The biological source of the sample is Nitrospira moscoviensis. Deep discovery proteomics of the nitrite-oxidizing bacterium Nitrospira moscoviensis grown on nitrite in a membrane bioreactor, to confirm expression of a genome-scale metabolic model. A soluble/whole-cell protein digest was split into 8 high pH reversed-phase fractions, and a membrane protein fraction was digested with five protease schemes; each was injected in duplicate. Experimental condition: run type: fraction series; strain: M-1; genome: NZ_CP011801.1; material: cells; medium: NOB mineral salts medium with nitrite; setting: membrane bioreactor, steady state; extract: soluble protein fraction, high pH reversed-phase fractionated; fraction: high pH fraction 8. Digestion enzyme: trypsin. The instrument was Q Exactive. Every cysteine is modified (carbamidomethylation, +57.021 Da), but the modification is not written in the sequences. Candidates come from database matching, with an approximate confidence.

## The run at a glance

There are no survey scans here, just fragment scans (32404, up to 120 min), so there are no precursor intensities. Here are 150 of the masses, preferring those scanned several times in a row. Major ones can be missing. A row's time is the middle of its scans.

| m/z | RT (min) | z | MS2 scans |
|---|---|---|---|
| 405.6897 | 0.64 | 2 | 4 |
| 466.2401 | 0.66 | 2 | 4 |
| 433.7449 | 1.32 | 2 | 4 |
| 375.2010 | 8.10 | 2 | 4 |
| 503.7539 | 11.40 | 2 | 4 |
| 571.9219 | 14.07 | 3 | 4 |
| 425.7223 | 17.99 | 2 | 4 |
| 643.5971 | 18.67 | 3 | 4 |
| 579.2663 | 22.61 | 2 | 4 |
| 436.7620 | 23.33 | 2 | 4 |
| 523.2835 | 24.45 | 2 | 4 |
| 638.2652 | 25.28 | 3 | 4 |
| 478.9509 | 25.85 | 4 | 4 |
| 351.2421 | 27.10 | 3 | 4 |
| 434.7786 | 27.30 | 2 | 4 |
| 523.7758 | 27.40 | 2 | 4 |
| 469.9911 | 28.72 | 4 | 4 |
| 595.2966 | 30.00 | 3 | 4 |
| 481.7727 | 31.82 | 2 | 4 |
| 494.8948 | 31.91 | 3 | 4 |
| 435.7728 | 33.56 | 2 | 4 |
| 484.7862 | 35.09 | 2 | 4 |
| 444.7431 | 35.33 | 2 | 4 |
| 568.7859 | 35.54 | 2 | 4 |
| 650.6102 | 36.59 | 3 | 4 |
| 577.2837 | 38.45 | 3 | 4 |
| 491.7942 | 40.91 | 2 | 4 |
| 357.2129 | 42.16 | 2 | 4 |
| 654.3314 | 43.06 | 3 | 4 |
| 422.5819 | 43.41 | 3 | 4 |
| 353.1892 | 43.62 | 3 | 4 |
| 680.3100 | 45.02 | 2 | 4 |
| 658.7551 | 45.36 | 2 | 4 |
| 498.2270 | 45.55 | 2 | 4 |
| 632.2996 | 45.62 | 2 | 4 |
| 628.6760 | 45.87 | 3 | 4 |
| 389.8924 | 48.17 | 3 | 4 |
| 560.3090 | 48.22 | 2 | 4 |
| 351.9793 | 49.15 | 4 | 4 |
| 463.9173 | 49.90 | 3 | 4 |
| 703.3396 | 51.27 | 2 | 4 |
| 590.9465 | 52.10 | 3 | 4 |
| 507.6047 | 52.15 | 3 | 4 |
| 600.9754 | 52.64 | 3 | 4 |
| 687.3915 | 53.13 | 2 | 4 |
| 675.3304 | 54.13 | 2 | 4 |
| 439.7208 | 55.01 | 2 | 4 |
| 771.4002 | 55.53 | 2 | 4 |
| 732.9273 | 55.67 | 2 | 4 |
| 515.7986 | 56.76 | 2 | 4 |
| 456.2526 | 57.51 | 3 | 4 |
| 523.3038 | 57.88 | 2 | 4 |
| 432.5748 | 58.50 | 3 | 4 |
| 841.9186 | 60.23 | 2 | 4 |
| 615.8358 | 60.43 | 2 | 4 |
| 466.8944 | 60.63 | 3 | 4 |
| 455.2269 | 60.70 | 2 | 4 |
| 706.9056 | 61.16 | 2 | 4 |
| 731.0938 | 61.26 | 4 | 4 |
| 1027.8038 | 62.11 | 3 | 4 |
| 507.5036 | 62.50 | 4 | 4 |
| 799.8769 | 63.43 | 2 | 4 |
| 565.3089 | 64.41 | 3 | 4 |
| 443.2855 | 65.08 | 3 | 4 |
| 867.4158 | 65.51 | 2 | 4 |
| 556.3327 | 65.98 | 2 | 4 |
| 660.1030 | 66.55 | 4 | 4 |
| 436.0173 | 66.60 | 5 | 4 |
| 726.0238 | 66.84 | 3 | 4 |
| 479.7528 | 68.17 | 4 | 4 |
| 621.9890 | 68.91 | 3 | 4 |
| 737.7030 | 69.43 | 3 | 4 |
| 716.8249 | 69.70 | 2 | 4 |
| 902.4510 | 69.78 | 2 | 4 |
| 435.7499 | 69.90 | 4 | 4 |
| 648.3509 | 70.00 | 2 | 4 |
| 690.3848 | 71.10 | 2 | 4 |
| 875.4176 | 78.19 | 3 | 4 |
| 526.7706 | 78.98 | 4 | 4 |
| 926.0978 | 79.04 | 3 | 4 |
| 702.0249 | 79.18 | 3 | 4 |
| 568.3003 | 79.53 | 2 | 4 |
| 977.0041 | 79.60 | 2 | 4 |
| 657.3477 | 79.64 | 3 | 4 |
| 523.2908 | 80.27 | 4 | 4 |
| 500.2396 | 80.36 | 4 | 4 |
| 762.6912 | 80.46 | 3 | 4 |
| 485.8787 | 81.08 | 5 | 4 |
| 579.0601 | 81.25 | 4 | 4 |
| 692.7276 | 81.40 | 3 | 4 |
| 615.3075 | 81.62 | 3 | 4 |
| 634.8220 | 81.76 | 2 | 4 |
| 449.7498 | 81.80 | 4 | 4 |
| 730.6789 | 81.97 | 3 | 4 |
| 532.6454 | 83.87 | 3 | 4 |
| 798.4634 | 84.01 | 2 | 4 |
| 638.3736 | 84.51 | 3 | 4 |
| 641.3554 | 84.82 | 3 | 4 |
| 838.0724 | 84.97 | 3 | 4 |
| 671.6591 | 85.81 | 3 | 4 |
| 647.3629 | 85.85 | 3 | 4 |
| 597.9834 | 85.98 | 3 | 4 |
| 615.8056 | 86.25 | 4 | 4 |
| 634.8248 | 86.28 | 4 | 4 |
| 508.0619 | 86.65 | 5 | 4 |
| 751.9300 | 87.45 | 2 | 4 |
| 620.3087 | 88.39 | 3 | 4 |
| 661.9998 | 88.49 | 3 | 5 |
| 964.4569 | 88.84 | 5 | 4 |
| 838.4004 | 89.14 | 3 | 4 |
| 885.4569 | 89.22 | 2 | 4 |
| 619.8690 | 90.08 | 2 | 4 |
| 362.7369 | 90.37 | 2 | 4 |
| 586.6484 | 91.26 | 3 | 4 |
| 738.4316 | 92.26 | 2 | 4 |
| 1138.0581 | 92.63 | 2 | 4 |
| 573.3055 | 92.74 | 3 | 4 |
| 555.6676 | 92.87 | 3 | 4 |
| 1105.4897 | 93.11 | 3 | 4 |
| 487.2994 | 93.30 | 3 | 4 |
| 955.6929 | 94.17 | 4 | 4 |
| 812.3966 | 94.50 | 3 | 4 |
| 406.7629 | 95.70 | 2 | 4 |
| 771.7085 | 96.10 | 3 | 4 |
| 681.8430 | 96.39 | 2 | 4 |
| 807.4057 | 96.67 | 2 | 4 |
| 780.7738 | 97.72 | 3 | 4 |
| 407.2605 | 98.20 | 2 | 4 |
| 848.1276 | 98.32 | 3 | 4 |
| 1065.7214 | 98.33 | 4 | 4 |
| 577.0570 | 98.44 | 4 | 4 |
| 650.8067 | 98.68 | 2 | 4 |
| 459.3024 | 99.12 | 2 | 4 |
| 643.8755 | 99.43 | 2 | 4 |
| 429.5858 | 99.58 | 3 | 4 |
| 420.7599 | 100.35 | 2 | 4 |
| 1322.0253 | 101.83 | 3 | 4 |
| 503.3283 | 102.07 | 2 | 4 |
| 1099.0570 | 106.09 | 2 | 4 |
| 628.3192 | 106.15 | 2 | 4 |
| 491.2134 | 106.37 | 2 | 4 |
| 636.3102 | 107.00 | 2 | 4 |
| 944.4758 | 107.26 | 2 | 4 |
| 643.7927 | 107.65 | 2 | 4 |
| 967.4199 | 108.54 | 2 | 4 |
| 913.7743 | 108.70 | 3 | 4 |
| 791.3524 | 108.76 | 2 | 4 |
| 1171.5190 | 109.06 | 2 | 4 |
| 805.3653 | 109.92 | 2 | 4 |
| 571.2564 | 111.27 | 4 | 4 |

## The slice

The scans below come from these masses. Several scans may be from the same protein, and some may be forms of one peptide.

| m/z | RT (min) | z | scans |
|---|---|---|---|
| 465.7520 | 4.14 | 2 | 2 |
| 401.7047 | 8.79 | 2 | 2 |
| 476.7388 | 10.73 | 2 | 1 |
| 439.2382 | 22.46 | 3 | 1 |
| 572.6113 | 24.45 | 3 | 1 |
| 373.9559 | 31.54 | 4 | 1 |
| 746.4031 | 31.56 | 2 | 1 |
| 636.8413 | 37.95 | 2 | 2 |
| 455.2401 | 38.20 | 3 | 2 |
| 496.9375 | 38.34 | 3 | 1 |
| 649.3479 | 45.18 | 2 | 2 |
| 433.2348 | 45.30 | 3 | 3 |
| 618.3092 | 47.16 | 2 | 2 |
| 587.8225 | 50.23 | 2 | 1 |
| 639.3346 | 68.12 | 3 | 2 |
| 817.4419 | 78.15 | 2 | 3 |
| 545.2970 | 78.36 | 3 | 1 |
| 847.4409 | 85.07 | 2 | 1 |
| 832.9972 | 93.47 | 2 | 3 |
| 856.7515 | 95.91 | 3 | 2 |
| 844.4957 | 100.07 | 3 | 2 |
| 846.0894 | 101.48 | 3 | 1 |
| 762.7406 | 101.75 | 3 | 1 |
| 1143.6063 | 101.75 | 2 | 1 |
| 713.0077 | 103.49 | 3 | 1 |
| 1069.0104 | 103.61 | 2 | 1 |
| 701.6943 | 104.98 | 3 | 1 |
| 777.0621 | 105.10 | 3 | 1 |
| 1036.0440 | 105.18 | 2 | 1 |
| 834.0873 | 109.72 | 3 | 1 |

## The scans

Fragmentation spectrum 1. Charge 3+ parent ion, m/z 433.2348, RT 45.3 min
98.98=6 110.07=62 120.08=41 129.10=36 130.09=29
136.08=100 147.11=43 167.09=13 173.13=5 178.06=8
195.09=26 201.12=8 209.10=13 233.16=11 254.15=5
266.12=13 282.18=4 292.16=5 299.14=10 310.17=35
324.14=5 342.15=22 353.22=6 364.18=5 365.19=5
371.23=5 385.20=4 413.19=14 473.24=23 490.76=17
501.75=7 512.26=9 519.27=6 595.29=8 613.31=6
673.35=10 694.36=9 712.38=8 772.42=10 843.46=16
Annotation: [(147.11, "y1 +K"), (310.17, "y2 +Y"), (473.24, "y3 +Y"), (673.35, "y5 +TV"), (772.42, "y6 +V"), (843.46, "y7 +A"), (490.76, "y8++ +H"), (519.27, "y9++ +G"), (129.10, "y1-H2O"), (130.09, "y1-NH3"), (292.16, "y2-H2O"), (233.16, "a2"), (167.09, "internal GH-CO"), (173.13, "internal VT-CO"), (195.09, "internal GH"), (201.12, "internal VT"), (209.10, "internal HA"), (266.12, "internal GHA"), (342.15, "internal FGH"), (364.18, "internal TVY"), (365.19, "internal GHAV"), (371.23, "internal AVTV"), (413.19, "internal FGHA"), (110.07, "immonium H"), (120.08, "immonium F"), (136.08, "immonium Y")]
Likeliest peptide: IFGHAVTVYYK
Probability: 0.99

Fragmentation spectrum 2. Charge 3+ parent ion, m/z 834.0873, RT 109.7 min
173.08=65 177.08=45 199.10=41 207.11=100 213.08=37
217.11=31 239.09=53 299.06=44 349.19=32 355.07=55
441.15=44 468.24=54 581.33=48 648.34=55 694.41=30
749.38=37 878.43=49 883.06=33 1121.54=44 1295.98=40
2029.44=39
Annotation: [(349.19, "y3 +AMK"), (648.34, "y6 +AVE"), (749.38, "y7 +T"), (878.43, "y8 +E"), (1121.54, "y11 +GSV"), (207.11, "a2"), (468.24, "internal PDVGV"), (581.33, "internal PDVGVI")]
Likeliest peptide: AYPDVGVILMTAFGSVETAVEAMK picked at isotope +1
Probability: 0.60

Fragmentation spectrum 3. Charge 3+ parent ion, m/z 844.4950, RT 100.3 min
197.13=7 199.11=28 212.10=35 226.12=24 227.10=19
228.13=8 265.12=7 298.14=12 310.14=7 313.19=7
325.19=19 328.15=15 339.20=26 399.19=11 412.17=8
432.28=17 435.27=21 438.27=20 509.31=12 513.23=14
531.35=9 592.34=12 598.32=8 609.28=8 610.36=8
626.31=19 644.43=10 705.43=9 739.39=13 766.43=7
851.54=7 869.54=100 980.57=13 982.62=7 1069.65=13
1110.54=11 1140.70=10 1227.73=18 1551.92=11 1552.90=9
Annotation: [(432.28, "y4"), (531.35, "y5 +V"), (644.43, "y6 +L"), (869.54, "y8 +PQ"), (435.27, "y8++"), (982.62, "y9 +I"), (1069.65, "y10 +S"), (1140.70, "y11 +A"), (1227.73, "y12 +S"), (1551.92, "y15 +PNI"), (199.11, "b2 +TP"), (328.15, "b3 +E"), (399.19, "b4 +A"), (513.23, "b5 +N"), (626.31, "b6 +I"), (739.39, "b7 +I"), (980.57, "b9 +KL"), (851.54, "y8-H2O"), (310.14, "b3-H2O"), (609.28, "b6-NH3"), (766.43, "b15-H2O++"), (598.32, "a6"), (212.10, "internal PN"), (226.12, "internal PQ"), (227.10, "internal PE"), (228.13, "internal NI"), (298.14, "internal PEA"), (325.19, "internal LPN"), (339.20, "internal IPQ"), (438.27, "internal LPNI"), (509.31, "internal PQLVA"), (610.36, "internal PQLVAT")]
Likeliest peptide: TPEANIIKLPNISASIPQLVATIK
Probability: 0.99

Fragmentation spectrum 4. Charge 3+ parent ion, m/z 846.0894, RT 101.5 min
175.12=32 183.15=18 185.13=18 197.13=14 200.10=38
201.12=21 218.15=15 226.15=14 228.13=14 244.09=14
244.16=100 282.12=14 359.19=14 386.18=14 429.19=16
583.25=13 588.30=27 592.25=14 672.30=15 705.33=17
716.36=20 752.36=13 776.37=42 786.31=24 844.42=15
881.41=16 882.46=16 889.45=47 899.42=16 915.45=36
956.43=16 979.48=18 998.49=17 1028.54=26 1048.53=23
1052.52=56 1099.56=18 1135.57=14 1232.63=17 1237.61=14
Annotation: [(244.16, "y2 +PK"), (359.19, "y3 +D"), (588.30, "y5 +TQ"), (716.36, "y6 +Q"), (844.42, "y7 +Q"), (915.45, "y8 +A"), (1028.54, "y9 +L"), (1099.56, "y10 +A"), (282.12, "b3 +GSH"), (429.19, "b4 +F"), (592.25, "b5 +Y"), (705.33, "b6 +L"), (776.37, "b7 +A"), (889.45, "b8 +L"), (1052.52, "b9 +Y"), (226.15, "y2-H2O"), (185.13, "internal LA"), (200.10, "internal AQ"), (244.09, "internal QD"), (386.18, "internal WAQ")]
Likeliest peptide: GSHFYLALYWAQALAQQTQDPK
Probability: 0.99

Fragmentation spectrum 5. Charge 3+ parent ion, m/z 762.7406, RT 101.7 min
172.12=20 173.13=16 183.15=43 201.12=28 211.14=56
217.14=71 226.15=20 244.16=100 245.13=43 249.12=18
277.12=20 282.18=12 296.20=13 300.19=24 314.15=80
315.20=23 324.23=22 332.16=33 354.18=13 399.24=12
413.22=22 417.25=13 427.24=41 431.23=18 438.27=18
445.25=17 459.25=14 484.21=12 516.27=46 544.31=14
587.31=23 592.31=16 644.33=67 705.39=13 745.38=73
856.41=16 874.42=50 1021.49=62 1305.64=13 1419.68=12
Annotation: [(244.16, "y2 +PK"), (315.20, "y3 +A"), (459.25, "y5 +GS"), (516.27, "y6 +G"), (587.31, "y7 +A"), (644.33, "y8 +G"), (745.38, "y9 +T"), (874.42, "y10 +E"), (1021.49, "y11 +F"), (1305.64, "y15"), (1419.68, "y16 +N"), (245.13, "b2 +ML"), (332.16, "b3 +S"), (445.25, "b4 +I"), (544.31, "b5 +V"), (226.15, "y2-H2O"), (856.41, "y10-H2O"), (314.15, "b3-H2O"), (427.24, "b4-H2O"), (217.14, "a2"), (417.25, "a4"), (173.13, "internal LS-CO"), (183.15, "internal PL-CO"), (201.12, "internal LS"), (211.14, "internal PL"), (249.12, "internal FE-CO"), (277.12, "internal FE"), (282.18, "internal SIV-H2O"), (300.19, "internal SIV"), (324.23, "internal PLL"), (438.27, "internal PLLN")]
Likeliest peptide: MLSIVPLLNGGGLFETGAGGSAPK
Probability: 0.99

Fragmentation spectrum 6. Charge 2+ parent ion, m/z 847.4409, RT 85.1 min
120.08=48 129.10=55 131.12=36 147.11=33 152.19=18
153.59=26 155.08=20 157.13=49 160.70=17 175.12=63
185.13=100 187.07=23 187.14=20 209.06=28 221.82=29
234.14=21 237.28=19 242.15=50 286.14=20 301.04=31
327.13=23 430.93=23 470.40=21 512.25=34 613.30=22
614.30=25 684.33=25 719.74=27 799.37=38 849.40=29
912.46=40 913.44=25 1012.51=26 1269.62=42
Annotation: [(147.11, "y1 +K"), (234.14, "y2 +S"), (512.25, "y4 +FM"), (613.30, "y5 +T"), (684.33, "y6 +A"), (799.37, "y7 +D"), (912.46, "y8 +I"), (185.13, "b2 +IA"), (129.10, "y1-H2O"), (157.13, "a2"), (286.14, "internal GEV"), (120.08, "immonium F")]
Likeliest peptide: IALQAGEVIDATFMSK
Probability: 0.99

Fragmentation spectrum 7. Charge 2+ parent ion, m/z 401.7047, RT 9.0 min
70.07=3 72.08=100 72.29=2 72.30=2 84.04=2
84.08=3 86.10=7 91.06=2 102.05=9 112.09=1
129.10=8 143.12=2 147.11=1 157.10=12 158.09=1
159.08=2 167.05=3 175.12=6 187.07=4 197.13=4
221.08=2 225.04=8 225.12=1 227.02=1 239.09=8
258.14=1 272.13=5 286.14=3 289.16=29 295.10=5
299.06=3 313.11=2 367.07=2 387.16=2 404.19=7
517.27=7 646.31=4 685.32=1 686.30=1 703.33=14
Annotation: [(175.12, "y1 +R"), (289.16, "y2 +N"), (404.19, "y3 +D"), (517.27, "y4 +I"), (646.31, "y5 +E"), (703.33, "y6 +G"), (157.10, "b2 +VG"), (286.14, "b3 +E"), (158.09, "y1-NH3"), (272.13, "y2-NH3"), (387.16, "y3-NH3"), (685.32, "y6-H2O"), (686.30, "y6-NH3"), (129.10, "a2"), (258.14, "a3"), (159.08, "internal GE-CO"), (187.07, "internal GE"), (72.08, "immonium V"), (84.04, "immonium E-H2O"), (86.10, "immonium L/I"), (102.05, "immonium E"), (112.09, "immonium R-NH3")]
Likeliest peptide: VGEIDNR
Probability: 0.99

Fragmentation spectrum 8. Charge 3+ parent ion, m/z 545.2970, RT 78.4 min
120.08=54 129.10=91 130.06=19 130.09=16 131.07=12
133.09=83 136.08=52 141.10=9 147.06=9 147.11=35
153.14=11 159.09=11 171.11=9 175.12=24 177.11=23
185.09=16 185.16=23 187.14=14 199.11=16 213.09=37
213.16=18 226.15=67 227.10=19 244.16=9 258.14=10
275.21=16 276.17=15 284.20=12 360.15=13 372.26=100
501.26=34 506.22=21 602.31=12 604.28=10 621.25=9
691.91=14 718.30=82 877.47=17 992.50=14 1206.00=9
Annotation: [(147.11, "y1 +K"), (501.26, "y4 +PEQ"), (602.31, "y5 +T"), (213.16, "b2 +VL"), (284.20, "b3 +A"), (129.10, "y1-H2O"), (130.09, "y1-NH3"), (258.14, "y2-NH3"), (185.16, "a2"), (120.08, "immonium F"), (136.08, "immonium Y")]
Likeliest peptide: VLAVFPEYLTPEQK
Probability: 0.90

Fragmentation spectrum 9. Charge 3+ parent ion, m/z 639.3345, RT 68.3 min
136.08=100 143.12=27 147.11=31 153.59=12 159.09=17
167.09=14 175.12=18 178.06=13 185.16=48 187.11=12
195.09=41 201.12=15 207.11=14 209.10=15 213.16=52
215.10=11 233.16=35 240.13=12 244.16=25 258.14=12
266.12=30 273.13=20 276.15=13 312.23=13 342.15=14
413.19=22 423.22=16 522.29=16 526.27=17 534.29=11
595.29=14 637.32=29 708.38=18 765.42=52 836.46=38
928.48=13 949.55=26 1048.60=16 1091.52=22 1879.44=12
Against scan 1, the neutral mass is about 618.30 Da heavier. The peaks in common include that scan's y1. Shifted by that mass: scan 1's y2 to 928.48 (y7 here), y3 to 1091.52 (y8 here).
Annotation: [(147.11, "y1 +K"), (276.15, "y2 +E"), (423.22, "y3 +F"), (522.29, "y4 +V"), (637.32, "y5 +D"), (765.42, "y6 +K"), (928.48, "y7 +Y"), (1091.52, "y8 +Y"), (526.27, "b5"), (258.14, "y2-H2O"), (708.38, "b7-H2O"), (233.16, "a2"), (167.09, "internal GH-CO"), (187.11, "internal DV-CO"), (195.09, "internal GH"), (201.12, "internal VT"), (209.10, "internal HA"), (215.10, "internal DV"), (266.12, "internal GHA"), (342.15, "internal FGH"), (413.19, "internal FGHA"), (136.08, "immonium Y")]
Likeliest peptide: IFGHAVTVYYKDVFEK
Probability: 0.99

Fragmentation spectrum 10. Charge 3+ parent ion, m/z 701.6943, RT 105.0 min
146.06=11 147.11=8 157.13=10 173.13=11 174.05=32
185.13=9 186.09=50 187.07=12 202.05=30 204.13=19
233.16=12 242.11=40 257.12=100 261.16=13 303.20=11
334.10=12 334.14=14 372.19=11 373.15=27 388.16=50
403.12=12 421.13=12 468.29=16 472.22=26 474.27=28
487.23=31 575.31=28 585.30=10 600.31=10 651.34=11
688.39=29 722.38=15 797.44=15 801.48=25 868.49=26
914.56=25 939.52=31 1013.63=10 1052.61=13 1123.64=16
Annotation: [(147.11, "y1 +K"), (468.29, "y4 +HLA"), (797.44, "y7 +SLE"), (868.49, "y8 +A"), (939.52, "y9 +A"), (1052.61, "y10 +L"), (1123.64, "y11 +A"), (334.10, "b2 +W[Dioxidation]D"), (421.13, "b3 +S"), (403.12, "b3-H2O")]
Likeliest peptide: W[Dioxidation]DSLGEFLALAASLEHLAK
Probability: 0.90

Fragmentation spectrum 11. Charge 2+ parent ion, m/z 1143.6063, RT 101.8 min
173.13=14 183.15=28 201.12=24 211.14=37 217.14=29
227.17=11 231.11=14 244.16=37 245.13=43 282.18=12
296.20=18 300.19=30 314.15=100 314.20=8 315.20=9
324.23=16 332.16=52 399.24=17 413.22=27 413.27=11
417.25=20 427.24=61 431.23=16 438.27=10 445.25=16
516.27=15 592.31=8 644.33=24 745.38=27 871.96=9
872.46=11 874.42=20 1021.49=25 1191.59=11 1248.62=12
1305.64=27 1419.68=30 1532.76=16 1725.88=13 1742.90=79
Same neutral mass as scan 5, in a different charge state and at about the same time. Shared peaks include scan 5's y2, y3, y8, y9, y10, y11, y15 and y16.
Annotation: [(244.16, "y2 +PK"), (315.20, "y3 +A"), (644.33, "y8"), (745.38, "y9 +T"), (874.42, "y10 +E"), (1021.49, "y11 +F"), (1191.59, "y13 +GL"), (1248.62, "y14 +G"), (1305.64, "y15 +G"), (1419.68, "y16 +N"), (1532.76, "y17 +L"), (1742.90, "y19 +PL"), (871.96, "y19++"), (245.13, "b2 +ML"), (332.16, "b3 +S"), (445.25, "b4 +I"), (1725.88, "y19-NH3"), (314.15, "b3-H2O"), (427.24, "b4-H2O"), (217.14, "a2"), (417.25, "a4"), (173.13, "internal LS-CO"), (183.15, "internal PL-CO"), (201.12, "internal LS"), (211.14, "internal PL"), (227.17, "internal LL"), (282.18, "internal SIV-H2O"), (296.20, "internal LSI-H2O"), (300.19, "internal SIV"), (314.20, "internal LSI"), (324.23, "internal PLL"), (413.27, "internal LSIV"), (438.27, "internal PLLN"), (872.46, "y19++ M+1")]
Likeliest peptide: MLSIVPLLNGGGLFETGAGGSAPK
Probability: 0.99

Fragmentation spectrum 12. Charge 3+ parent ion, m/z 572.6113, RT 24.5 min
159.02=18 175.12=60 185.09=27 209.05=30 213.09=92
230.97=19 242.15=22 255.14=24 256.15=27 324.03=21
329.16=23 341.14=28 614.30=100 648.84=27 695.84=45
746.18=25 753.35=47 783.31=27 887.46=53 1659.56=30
Annotation: [(175.12, "y1 +R"), (887.46, "y7"), (614.30, "y10++ +PEN"), (695.84, "y11++ +Y"), (753.35, "y12++ +D"), (185.09, "internal PD-CO"), (213.09, "internal PD"), (341.14, "internal PEN")]
Likeliest peptide: LPDYPENPKDDKER
Probability: 0.90

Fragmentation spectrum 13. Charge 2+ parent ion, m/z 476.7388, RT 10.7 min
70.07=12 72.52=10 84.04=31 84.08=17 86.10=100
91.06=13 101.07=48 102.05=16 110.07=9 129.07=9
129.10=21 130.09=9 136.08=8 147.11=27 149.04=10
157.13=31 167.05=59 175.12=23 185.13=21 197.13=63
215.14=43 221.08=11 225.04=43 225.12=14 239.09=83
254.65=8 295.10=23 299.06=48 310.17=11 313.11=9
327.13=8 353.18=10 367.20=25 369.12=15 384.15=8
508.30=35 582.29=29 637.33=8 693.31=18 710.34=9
Annotation: [(147.11, "y1 +K"), (310.17, "y2 +Y"), (367.20, "y3 +G"), (582.29, "y5 +SQ"), (710.34, "y6 +Q"), (129.10, "y1-H2O"), (130.09, "y1-NH3"), (693.31, "y6-NH3"), (225.12, "b2-H2O"), (353.18, "b3-H2O"), (102.05, "a1"), (215.14, "a2"), (84.04, "immonium E-H2O"), (84.08, "immonium K-NH3"), (86.10, "immonium L/I"), (101.07, "immonium Q"), (136.08, "immonium Y")]
Likeliest peptide: ELQSQGYK
Probability: 0.99

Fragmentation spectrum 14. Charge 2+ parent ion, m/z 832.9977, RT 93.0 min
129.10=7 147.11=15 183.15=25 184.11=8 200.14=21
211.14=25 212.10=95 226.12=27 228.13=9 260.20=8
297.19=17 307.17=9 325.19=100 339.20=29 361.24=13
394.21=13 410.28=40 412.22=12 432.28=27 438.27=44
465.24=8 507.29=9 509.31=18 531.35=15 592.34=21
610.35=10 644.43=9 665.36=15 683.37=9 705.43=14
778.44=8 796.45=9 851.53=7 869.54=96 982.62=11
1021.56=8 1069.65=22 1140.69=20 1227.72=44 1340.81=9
Relative to scan 3, this peptide measures about 866.48 Da lighter. Recurring here: that scan's y4, y5, y6, y8, y9, y10, y11 and y12.
Annotation: [(147.11, "y1 +K"), (260.20, "y2 +I"), (361.24, "y3 +T"), (432.28, "y4 +A"), (531.35, "y5 +V"), (644.43, "y6 +L"), (869.54, "y8 +PQ"), (982.62, "y9 +I"), (1069.65, "y10 +S"), (1140.69, "y11 +A"), (1227.72, "y12 +S"), (1340.81, "y13 +I"), (211.14, "b2 +LP"), (325.19, "b3 +N"), (438.27, "b4 +I"), (683.37, "b7 +SAS"), (796.45, "b8 +I"), (1021.56, "b10 +PQ"), (129.10, "y1-H2O"), (851.53, "y8-H2O"), (307.17, "b3-H2O"), (507.29, "b5-H2O"), (665.36, "b7-H2O"), (778.44, "b8-H2O"), (183.15, "a2"), (297.19, "a3"), (410.28, "a4"), (184.11, "internal PN-CO"), (200.14, "internal NI-CO"), (212.10, "internal PN"), (226.12, "internal PQ"), (228.13, "internal NI"), (339.20, "internal IPQ"), (412.22, "internal PNIS"), (509.31, "internal PQLVA"), (610.35, "internal PQLVAT")]
Likeliest peptide: LPNISASIPQLVATIK
Probability: 0.99

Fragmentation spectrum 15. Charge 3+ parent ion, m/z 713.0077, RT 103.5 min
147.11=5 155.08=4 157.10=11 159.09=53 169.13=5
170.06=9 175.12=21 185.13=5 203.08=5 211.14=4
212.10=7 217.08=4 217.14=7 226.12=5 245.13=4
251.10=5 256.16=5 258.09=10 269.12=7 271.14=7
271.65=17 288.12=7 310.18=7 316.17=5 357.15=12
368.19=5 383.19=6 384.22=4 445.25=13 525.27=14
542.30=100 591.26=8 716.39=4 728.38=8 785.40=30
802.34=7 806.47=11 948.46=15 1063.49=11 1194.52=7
Annotation: [(175.12, "y1 +R"), (445.25, "y4 +GNV"), (542.30, "y5 +P"), (271.65, "y5++"), (728.38, "y6 +W"), (785.40, "y7 +G"), (948.46, "y8 +Y"), (1063.49, "y9 +D"), (1194.52, "y10 +M"), (157.10, "b2 +GV"), (525.27, "y5-NH3"), (226.12, "b3-H2O"), (155.08, "internal PG"), (185.13, "internal AL"), (203.08, "internal AM"), (217.08, "internal SE"), (217.14, "internal ML-CO"), (245.13, "internal ML"), (256.16, "internal AAL"), (269.12, "internal PGN"), (271.14, "internal GNV"), (288.12, "internal SEA"), (316.17, "internal LAM"), (368.19, "internal PGNV"), (159.09, "immonium W")]
Likeliest peptide: GVSEAALAMLMDYGWPGNVR
Probability: 0.90

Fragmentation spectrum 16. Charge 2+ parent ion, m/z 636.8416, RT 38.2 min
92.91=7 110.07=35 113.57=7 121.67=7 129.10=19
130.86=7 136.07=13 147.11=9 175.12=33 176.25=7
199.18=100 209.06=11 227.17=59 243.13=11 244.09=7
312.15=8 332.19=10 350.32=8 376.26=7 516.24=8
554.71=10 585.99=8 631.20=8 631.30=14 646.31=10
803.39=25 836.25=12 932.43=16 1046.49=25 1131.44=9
Annotation: [(147.11, "y1 +K"), (332.19, "y3 +NA"), (646.31, "y6 +DQA"), (227.17, "b2 +IL"), (129.10, "y1-H2O"), (199.18, "a2"), (244.09, "internal DQ")]
Likeliest peptide: ILADTLDQANAK
Probability: 0.90

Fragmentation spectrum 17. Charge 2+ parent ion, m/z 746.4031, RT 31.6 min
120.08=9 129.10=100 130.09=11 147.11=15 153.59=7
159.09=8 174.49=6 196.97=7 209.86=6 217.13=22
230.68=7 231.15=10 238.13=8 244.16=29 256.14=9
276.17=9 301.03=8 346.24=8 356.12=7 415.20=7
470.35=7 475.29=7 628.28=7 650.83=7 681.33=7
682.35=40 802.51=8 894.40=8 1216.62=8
Annotation: [(147.11, "y1 +K"), (346.24, "y3 +AK"), (475.29, "y4 +E"), (1216.62, "y10"), (682.35, "y11++ +F"), (276.17, "b2 +KF"), (129.10, "y1-H2O"), (130.09, "y1-NH3"), (120.08, "immonium F")]
Likeliest peptide: KFLEEQIEEAKK
Probability: 0.90

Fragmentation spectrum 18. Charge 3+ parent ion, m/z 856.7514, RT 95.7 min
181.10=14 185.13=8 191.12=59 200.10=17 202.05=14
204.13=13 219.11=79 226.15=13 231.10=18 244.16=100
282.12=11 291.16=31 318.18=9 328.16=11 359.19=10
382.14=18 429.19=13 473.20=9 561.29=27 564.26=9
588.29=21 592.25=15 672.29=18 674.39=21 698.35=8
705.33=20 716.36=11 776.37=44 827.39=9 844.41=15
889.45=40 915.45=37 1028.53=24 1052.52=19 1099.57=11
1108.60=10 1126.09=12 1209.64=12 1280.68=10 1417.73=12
Against scan 4, this peptide measures about 31.99 Da heavier. Recurring here: scan 4's y2, y3, y5, y6, y7, y8, y9 and y10.
Annotation: [(244.16, "y2 +PK"), (359.19, "y3 +D"), (588.29, "y5 +TQ"), (716.36, "y6 +Q"), (844.41, "y7 +Q"), (915.45, "y8 +A"), (1028.53, "y9 +L"), (1099.57, "y10 +A"), (282.12, "b3 +GSH"), (429.19, "b4 +F"), (592.25, "b5 +Y"), (705.33, "b6 +L"), (776.37, "b7 +A"), (889.45, "b8 +L"), (1052.52, "b9 +Y"), (827.39, "b14++"), (226.15, "y2-H2O"), (698.35, "y6-H2O"), (564.26, "a5"), (185.13, "internal LA"), (200.10, "internal AQ"), (328.16, "internal AQQ"), (382.14, "internal YW[Dioxidation]"), (473.20, "internal QTQD")]
Likeliest peptide: GSHFYLALYW[Dioxidation]AQALAQQTQDPK
Probability: 0.85

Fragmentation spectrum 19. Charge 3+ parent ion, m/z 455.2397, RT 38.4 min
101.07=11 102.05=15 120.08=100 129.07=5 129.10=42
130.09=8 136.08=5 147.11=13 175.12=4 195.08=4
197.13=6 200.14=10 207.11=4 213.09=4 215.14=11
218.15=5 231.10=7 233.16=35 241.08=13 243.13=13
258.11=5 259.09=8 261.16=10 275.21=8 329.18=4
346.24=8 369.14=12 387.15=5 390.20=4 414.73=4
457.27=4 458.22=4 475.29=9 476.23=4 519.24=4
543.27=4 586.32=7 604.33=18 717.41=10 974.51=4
Compared with scan 17, this peptide measures about 128.09 Da lighter. Recurring here: that scan's y1, y3 and y4.
Annotation: [(147.11, "y1 +K"), (275.21, "y2 +K"), (346.24, "y3 +A"), (475.29, "y4 +E"), (604.33, "y5 +E"), (717.41, "y6 +I"), (974.51, "y8 +EQ"), (261.16, "b2 +FL"), (390.20, "b3 +E"), (519.24, "b4 +E"), (129.10, "y1-H2O"), (130.09, "y1-NH3"), (457.27, "y4-H2O"), (586.32, "y5-H2O"), (414.73, "y7-NH3++"), (543.27, "y9-H2O++"), (233.16, "a2"), (200.14, "internal AK"), (215.14, "internal LE-CO"), (231.10, "internal EE-CO"), (241.08, "internal EE-H2O"), (243.13, "internal LE"), (258.11, "internal EQ"), (259.09, "internal EE"), (329.18, "internal EAK"), (369.14, "internal EEQ-H2O"), (387.15, "internal EEQ"), (458.22, "internal EEAK"), (101.07, "immonium Q"), (102.05, "immonium E"), (120.08, "immonium F")]
Likeliest peptide: FLEEQIEEAKK
Probability: 0.99

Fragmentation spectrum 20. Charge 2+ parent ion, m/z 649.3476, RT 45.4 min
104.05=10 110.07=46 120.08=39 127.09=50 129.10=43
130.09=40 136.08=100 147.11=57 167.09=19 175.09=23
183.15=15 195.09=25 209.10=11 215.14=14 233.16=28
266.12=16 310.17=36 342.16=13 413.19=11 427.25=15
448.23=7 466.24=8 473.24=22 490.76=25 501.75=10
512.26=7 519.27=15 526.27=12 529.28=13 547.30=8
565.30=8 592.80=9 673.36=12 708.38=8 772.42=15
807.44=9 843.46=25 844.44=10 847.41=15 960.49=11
The same neutral mass as scan 1, in a different charge state and at about the same time. The peaks in common include that scan's y1, y2, y3, y5, y6, y7, y8++ and y9++.
Annotation: [(147.11, "y1 +K"), (310.17, "y2 +Y"), (473.24, "y3 +Y"), (673.36, "y5 +TV"), (772.42, "y6 +V"), (843.46, "y7 +A"), (490.76, "y8++ +H"), (519.27, "y9++ +G"), (592.80, "y10++ +F"), (526.27, "b5"), (129.10, "y1-H2O"), (130.09, "y1-NH3"), (708.38, "b7-H2O"), (233.16, "a2"), (167.09, "internal GH-CO"), (195.09, "internal GH"), (209.10, "internal HA"), (266.12, "internal GHA"), (342.16, "internal FGH"), (413.19, "internal FGHA"), (110.07, "immonium H"), (120.08, "immonium F"), (136.08, "immonium Y")]
Likeliest peptide: IFGHAVTVYYK
Probability: 0.99

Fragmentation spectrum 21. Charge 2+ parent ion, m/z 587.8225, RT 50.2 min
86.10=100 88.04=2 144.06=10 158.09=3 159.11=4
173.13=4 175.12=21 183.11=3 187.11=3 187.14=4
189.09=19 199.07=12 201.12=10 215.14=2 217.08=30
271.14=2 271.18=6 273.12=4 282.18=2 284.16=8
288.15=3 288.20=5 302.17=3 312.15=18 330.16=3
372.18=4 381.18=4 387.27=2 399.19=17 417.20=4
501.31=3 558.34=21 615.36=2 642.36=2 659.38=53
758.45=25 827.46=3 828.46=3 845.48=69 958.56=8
Annotation: [(175.12, "y1 +R"), (288.20, "y2 +L"), (387.27, "y3 +V"), (501.31, "y4 +N"), (558.34, "y5 +G"), (659.38, "y6 +T"), (758.45, "y7 +V"), (845.48, "y8 +S"), (958.56, "y9 +I"), (217.08, "b2 +DT"), (330.16, "b3 +I"), (417.20, "b4 +S"), (158.09, "y1-NH3"), (271.18, "y2-NH3"), (642.36, "y6-NH3"), (827.46, "y8-H2O"), (828.46, "y8-NH3"), (199.07, "b2-H2O"), (312.15, "b3-H2O"), (399.19, "b4-H2O"), (88.04, "a1"), (189.09, "a2"), (302.17, "a3"), (159.11, "internal SV-CO"), (173.13, "internal IS-CO"), (183.11, "internal IS-H2O"), (187.11, "internal SV"), (187.14, "internal TI-CO"), (201.12, "internal IS"), (215.14, "internal TI"), (271.14, "internal GNV"), (273.12, "internal TGN"), (288.15, "internal SVT"), (372.18, "internal VTGN"), (86.10, "immonium L/I")]
Likeliest peptide: DTISVTGNVLR
Probability: 0.99

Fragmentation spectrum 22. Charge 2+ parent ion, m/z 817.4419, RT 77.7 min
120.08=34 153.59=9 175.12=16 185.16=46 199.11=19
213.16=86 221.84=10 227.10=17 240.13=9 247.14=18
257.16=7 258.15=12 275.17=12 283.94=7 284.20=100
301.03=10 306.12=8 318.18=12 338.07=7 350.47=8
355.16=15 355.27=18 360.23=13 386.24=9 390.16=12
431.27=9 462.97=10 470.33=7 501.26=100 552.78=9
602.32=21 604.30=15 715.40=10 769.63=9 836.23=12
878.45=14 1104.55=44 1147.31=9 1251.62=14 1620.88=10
Same neutral mass as scan 8, at another charge. Recurring here: that scan's b2, b3, y4 and y5.
Annotation: [(275.17, "y2 +QK"), (501.26, "y4 +PE"), (602.32, "y5 +T"), (715.40, "y6 +L"), (878.45, "y7 +Y"), (1104.55, "y9 +PE"), (552.78, "y9++"), (1251.62, "y10 +F"), (213.16, "b2 +VL"), (284.20, "b3 +A"), (258.15, "y2-NH3"), (185.16, "a2"), (199.11, "internal TP"), (227.10, "internal PE"), (247.14, "internal VF"), (318.18, "internal AVF"), (355.16, "internal PEQ"), (390.16, "internal PEY"), (431.27, "internal LAVF"), (604.30, "internal PEYLT"), (120.08, "immonium F")]
Likeliest peptide: VLAVFPEYLTPEQK
Probability: 0.99

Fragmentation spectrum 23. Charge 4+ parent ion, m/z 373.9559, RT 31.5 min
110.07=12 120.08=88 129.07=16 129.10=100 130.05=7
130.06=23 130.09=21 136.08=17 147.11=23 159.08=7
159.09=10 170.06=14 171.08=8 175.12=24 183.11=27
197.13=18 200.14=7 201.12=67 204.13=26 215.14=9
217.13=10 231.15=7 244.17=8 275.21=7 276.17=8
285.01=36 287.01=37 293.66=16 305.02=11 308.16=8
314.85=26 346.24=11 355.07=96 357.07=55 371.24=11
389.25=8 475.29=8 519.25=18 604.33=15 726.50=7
Annotation: [(147.11, "y1 +K"), (275.21, "y2 +K"), (346.24, "y3 +A"), (475.29, "y4 +E"), (604.33, "y5 +E"), (276.17, "b2 +KF"), (389.25, "b3 +L"), (129.10, "y1-H2O"), (130.09, "y1-NH3"), (293.66, "y5-H2O++"), (371.24, "b3-H2O"), (120.08, "immonium F")]
Likeliest peptide: KFLEEQIEEAKK picked at isotope +1
Probability: 0.99

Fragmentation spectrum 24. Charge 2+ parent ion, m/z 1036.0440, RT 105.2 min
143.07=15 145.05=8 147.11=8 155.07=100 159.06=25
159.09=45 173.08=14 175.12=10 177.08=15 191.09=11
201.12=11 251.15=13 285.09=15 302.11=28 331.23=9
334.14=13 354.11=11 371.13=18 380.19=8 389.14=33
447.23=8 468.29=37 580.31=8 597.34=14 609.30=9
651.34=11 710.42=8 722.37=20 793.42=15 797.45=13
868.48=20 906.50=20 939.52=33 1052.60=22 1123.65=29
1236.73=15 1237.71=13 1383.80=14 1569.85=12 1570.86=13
Relative to scan 10, this peptide measures about 31.99 Da lighter. Recurring here: that scan's y1, y4, y7, y8, y9, y10 and y11. Shifted by that mass: scan 10's b2 to 302.11, b3 to 389.14.
Annotation: [(147.11, "y1 +K"), (331.23, "y3 +LA"), (468.29, "y4 +H"), (597.34, "y5 +E"), (710.42, "y6 +L"), (797.45, "y7 +S"), (868.48, "y8 +A"), (939.52, "y9 +A"), (1052.60, "y10 +L"), (1123.65, "y11 +A"), (1236.73, "y12 +L"), (1383.80, "y13 +F"), (1569.85, "y15 +GE"), (302.11, "b2 +WD"), (389.14, "b3 +S"), (201.12, "y2-NH3"), (580.31, "y5-NH3"), (371.13, "b3-H2O"), (251.15, "internal HL"), (334.14, "internal GEF"), (380.19, "internal LEH"), (447.23, "internal LGEF"), (159.09, "immonium W"), (1570.86, "y15 M+1")]
Likeliest peptide: WDSLGEFLALAASLEHLAK
Probability: 0.99

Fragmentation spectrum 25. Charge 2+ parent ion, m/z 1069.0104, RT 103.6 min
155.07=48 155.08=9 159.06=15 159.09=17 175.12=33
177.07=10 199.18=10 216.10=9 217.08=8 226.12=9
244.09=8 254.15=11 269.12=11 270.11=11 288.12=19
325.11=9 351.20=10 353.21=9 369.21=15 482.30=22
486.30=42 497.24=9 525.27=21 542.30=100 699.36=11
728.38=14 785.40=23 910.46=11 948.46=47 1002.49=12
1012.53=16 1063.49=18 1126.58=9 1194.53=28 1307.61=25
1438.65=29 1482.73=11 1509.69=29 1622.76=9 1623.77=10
Same neutral mass as scan 15, at another charge and at about the same time. Shared peaks include scan 15's y1, y5, y6, y7, y8, y9 and y10.
Annotation: [(175.12, "y1 +R"), (542.30, "y5"), (728.38, "y6 +W"), (785.40, "y7 +G"), (948.46, "y8 +Y"), (1063.49, "y9 +D"), (1194.53, "y10 +M"), (1307.61, "y11 +L"), (1438.65, "y12 +M"), (1509.69, "y13 +A"), (1622.76, "y14 +L"), (699.36, "b8"), (525.27, "y5-NH3"), (226.12, "b3-H2O"), (497.24, "b6-H2O"), (155.08, "internal PG"), (217.08, "internal SE"), (269.12, "internal PGN"), (270.11, "internal SEA-H2O"), (288.12, "internal SEA"), (159.09, "immonium W"), (1623.77, "y14 M+1")]
Likeliest peptide: GVSEAALAMLMDYGWPGNVR
Probability: 0.99

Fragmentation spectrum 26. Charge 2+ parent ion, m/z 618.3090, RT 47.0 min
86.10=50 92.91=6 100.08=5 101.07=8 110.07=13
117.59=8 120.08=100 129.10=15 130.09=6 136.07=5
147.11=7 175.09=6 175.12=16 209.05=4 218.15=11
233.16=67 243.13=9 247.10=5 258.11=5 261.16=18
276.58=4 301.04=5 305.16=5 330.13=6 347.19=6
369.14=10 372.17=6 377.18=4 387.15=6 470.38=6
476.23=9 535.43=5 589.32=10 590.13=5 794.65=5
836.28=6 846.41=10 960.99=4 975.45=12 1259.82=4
Compared with scan 19, this peptide measures about 128.09 Da lighter. Recurring here: scan 19's b2 and y1. Moved by the same mass: scan 19's y3 to 218.15 (y2 here), y4 to 347.19 (y3 here), y5 to 476.23 (y4 here), y6 to 589.32 (y5 here), y8 to 846.41 (y7 here).
Annotation: [(147.11, "y1 +K"), (218.15, "y2 +A"), (347.19, "y3 +E"), (476.23, "y4 +E"), (589.32, "y5 +I"), (846.41, "y7 +EQ"), (261.16, "b2 +FL"), (129.10, "y1-H2O"), (130.09, "y1-NH3"), (233.16, "a2"), (243.13, "internal LE"), (258.11, "internal EQ"), (330.13, "internal EEA"), (369.14, "internal EEQ-H2O"), (372.17, "internal LEE"), (387.15, "internal EEQ"), (86.10, "immonium L/I"), (101.07, "immonium Q"), (120.08, "immonium F")]
Likeliest peptide: FLEEQIEEAK
Probability: 0.99

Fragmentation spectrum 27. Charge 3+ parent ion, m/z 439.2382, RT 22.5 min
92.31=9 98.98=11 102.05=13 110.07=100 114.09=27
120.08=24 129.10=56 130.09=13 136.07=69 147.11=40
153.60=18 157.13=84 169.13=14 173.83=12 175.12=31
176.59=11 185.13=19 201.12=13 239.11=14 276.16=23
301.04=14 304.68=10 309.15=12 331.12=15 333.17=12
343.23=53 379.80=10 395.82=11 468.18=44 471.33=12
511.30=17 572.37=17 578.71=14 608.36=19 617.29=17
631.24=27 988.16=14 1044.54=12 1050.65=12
Annotation: [(147.11, "y1 +K"), (343.23, "y3 +PV"), (471.33, "y4 +K"), (572.37, "y5 +T"), (468.18, "b5"), (631.24, "b6 +Y"), (129.10, "y1-H2O"), (130.09, "y1-NH3"), (331.12, "internal GASD"), (110.07, "immonium H"), (136.07, "immonium Y")]
Likeliest peptide: HGASDYLTKPVK
Probability: 0.99

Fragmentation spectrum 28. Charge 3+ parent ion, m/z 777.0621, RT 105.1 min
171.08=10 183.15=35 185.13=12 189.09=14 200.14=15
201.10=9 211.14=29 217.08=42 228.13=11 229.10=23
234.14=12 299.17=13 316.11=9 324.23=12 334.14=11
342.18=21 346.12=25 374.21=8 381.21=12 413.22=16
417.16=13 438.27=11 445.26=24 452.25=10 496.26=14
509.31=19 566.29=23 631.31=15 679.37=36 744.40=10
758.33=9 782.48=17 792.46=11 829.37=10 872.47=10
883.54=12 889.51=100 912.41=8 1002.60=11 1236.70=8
Annotation: [(234.14, "y2 +SK"), (381.21, "y3 +F"), (452.25, "y4 +A"), (566.29, "y5 +N"), (679.37, "y6 +I"), (792.46, "y7 +I"), (889.51, "y8 +P"), (445.26, "y8++"), (1002.60, "y9 +L"), (1236.70, "y11 +SF"), (217.08, "b2 +TD"), (346.12, "b3 +E"), (417.16, "b4 +A"), (758.33, "b7 +PML"), (829.37, "b8 +A"), (912.41, "b9-H2O"), (189.09, "a2"), (183.15, "internal LP-CO"), (185.13, "internal LA"), (200.14, "internal IN-CO"), (201.10, "internal PM-CO"), (211.14, "internal LP"), (228.13, "internal IN"), (229.10, "internal PM"), (299.17, "internal INA"), (316.11, "internal DEA"), (324.23, "internal LPI"), (342.18, "internal PML"), (413.22, "internal APML"), (438.27, "internal PIIN"), (509.31, "internal PIINA")]
Likeliest peptide: TDEAPMLATYSFLPIINAFSK
Probability: 0.99

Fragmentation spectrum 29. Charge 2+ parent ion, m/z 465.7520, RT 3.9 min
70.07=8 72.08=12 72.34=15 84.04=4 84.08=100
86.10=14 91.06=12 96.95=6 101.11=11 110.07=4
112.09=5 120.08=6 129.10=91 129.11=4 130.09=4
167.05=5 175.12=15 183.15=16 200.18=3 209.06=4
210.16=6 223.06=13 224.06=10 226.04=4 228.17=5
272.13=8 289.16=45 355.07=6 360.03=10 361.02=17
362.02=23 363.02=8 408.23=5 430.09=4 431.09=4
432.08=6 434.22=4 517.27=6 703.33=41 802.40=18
Against scan 7, the neutral mass is about 128.09 Da heavier. Shared peaks include that scan's y1, y2, y4 and y6.
Annotation: [(175.12, "y1 +R"), (289.16, "y2 +N"), (517.27, "y4 +ID"), (703.33, "y6 +GE"), (802.40, "y7 +V"), (228.17, "b2 +KV"), (272.13, "y2-NH3"), (210.16, "b2-H2O"), (101.11, "a1"), (200.18, "a2"), (72.08, "immonium V"), (84.04, "immonium E-H2O"), (84.08, "immonium K-NH3"), (86.10, "immonium L/I"), (112.09, "immonium R-NH3"), (129.11, "immonium R")]
Likeliest peptide: KVGEIDNR
Probability: 0.99

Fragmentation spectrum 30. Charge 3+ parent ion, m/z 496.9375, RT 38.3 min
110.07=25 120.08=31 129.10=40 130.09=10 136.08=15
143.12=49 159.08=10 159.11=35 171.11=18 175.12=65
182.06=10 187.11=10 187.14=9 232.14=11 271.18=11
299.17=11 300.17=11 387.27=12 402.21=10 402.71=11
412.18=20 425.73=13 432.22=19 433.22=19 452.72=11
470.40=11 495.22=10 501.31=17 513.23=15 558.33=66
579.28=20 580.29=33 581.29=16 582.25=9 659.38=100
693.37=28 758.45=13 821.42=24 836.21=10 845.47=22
Compared with scan 21, this peptide measures about 314.16 Da heavier. Shared peaks include that scan's y1, y3, y4, y5, y6, y7 and y8.
Annotation: [(175.12, "y1 +R"), (387.27, "y3 +VL"), (501.31, "y4 +N"), (558.33, "y5 +G"), (659.38, "y6 +T"), (758.45, "y7 +V"), (845.47, "y8 +S"), (271.18, "y2-NH3"), (412.18, "b4-H2O"), (513.23, "b5-H2O"), (159.08, "a2")]
Likeliest peptide: EGKDTISVTGNVLR
Probability: 0.99

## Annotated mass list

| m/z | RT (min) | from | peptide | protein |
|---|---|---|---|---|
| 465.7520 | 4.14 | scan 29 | KVGEIDNR | idh |
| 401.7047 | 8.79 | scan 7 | VGEIDNR | idh |
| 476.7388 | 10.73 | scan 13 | ELQSQGYK | idh |
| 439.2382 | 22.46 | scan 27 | HGASDYLTKPVK | zraR |
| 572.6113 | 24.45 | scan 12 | LPDYPENPKDDKER | idh |
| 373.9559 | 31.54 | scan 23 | KFLEEQIEEAKK picked at isotope +1 | idh |
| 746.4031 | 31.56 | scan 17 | KFLEEQIEEAKK | idh |
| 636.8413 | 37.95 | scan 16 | ILADTLDQANAK | idh |
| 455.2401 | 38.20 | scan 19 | FLEEQIEEAKK | idh |
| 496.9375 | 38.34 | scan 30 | EGKDTISVTGNVLR | idh |
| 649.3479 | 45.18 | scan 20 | IFGHAVTVYYK | idh |
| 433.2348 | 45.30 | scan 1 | IFGHAVTVYYK | idh |
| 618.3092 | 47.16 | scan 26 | FLEEQIEEAK | idh |
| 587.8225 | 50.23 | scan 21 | DTISVTGNVLR | idh |
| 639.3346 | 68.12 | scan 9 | IFGHAVTVYYKDVFEK | idh |
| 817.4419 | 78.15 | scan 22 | VLAVFPEYLTPEQK | idh |
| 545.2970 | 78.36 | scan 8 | VLAVFPEYLTPEQK | idh |
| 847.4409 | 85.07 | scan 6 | IALQAGEVIDATFMSK | idh |
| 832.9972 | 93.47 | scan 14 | LPNISASIPQLVATIK | idh |
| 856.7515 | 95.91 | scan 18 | GSHFYLALYW[Dioxidation]AQALAQQTQDPK | idh |
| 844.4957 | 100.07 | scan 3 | TPEANIIKLPNISASIPQLVATIK | idh |
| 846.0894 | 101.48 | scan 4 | GSHFYLALYWAQALAQQTQDPK | idh |
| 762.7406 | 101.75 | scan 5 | MLSIVPLLNGGGLFETGAGGSAPK | idh |
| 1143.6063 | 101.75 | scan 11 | MLSIVPLLNGGGLFETGAGGSAPK | idh |
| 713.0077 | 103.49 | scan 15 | GVSEAALAMLMDYGWPGNVR | zraR |
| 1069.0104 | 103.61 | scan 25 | GVSEAALAMLMDYGWPGNVR | zraR |
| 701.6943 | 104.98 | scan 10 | W[Dioxidation]DSLGEFLALAASLEHLAK | idh |
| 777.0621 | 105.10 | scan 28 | TDEAPMLATYSFLPIINAFSK | idh |
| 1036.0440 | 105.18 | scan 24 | WDSLGEFLALAASLEHLAK | idh |
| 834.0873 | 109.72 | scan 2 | AYPDVGVILMTAFGSVETAVEAMK picked at isotope +1 (uncertain) | zraR, if the peptide is right |

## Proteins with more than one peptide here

- Scans 1, 3, 4, 5, 6, 7, 8, 9, 10, 11, 12, 13, 14, 16, 17, 18, 19, 20, 21, 22, 23, 24, 26, 28, 29 and 30: 20 peptides of Isocitrate dehydrogenase [NADP] (idh, A0A0K2G8E9). These scans cover residues 12-32, 49-62, 76-121, 215-230, 235-246, 267-282, 535-548, 566-589, 602-620, 629-640 and 651-680 of its 743 residues.
- Scans 15, 25 and 27: 2 peptides of Transcriptional regulatory protein ZraR (zraR, A0A0K2GHG5). These scans cover residues 100-111 and 347-366 of its 459 residues. Scan 2 may belong here too.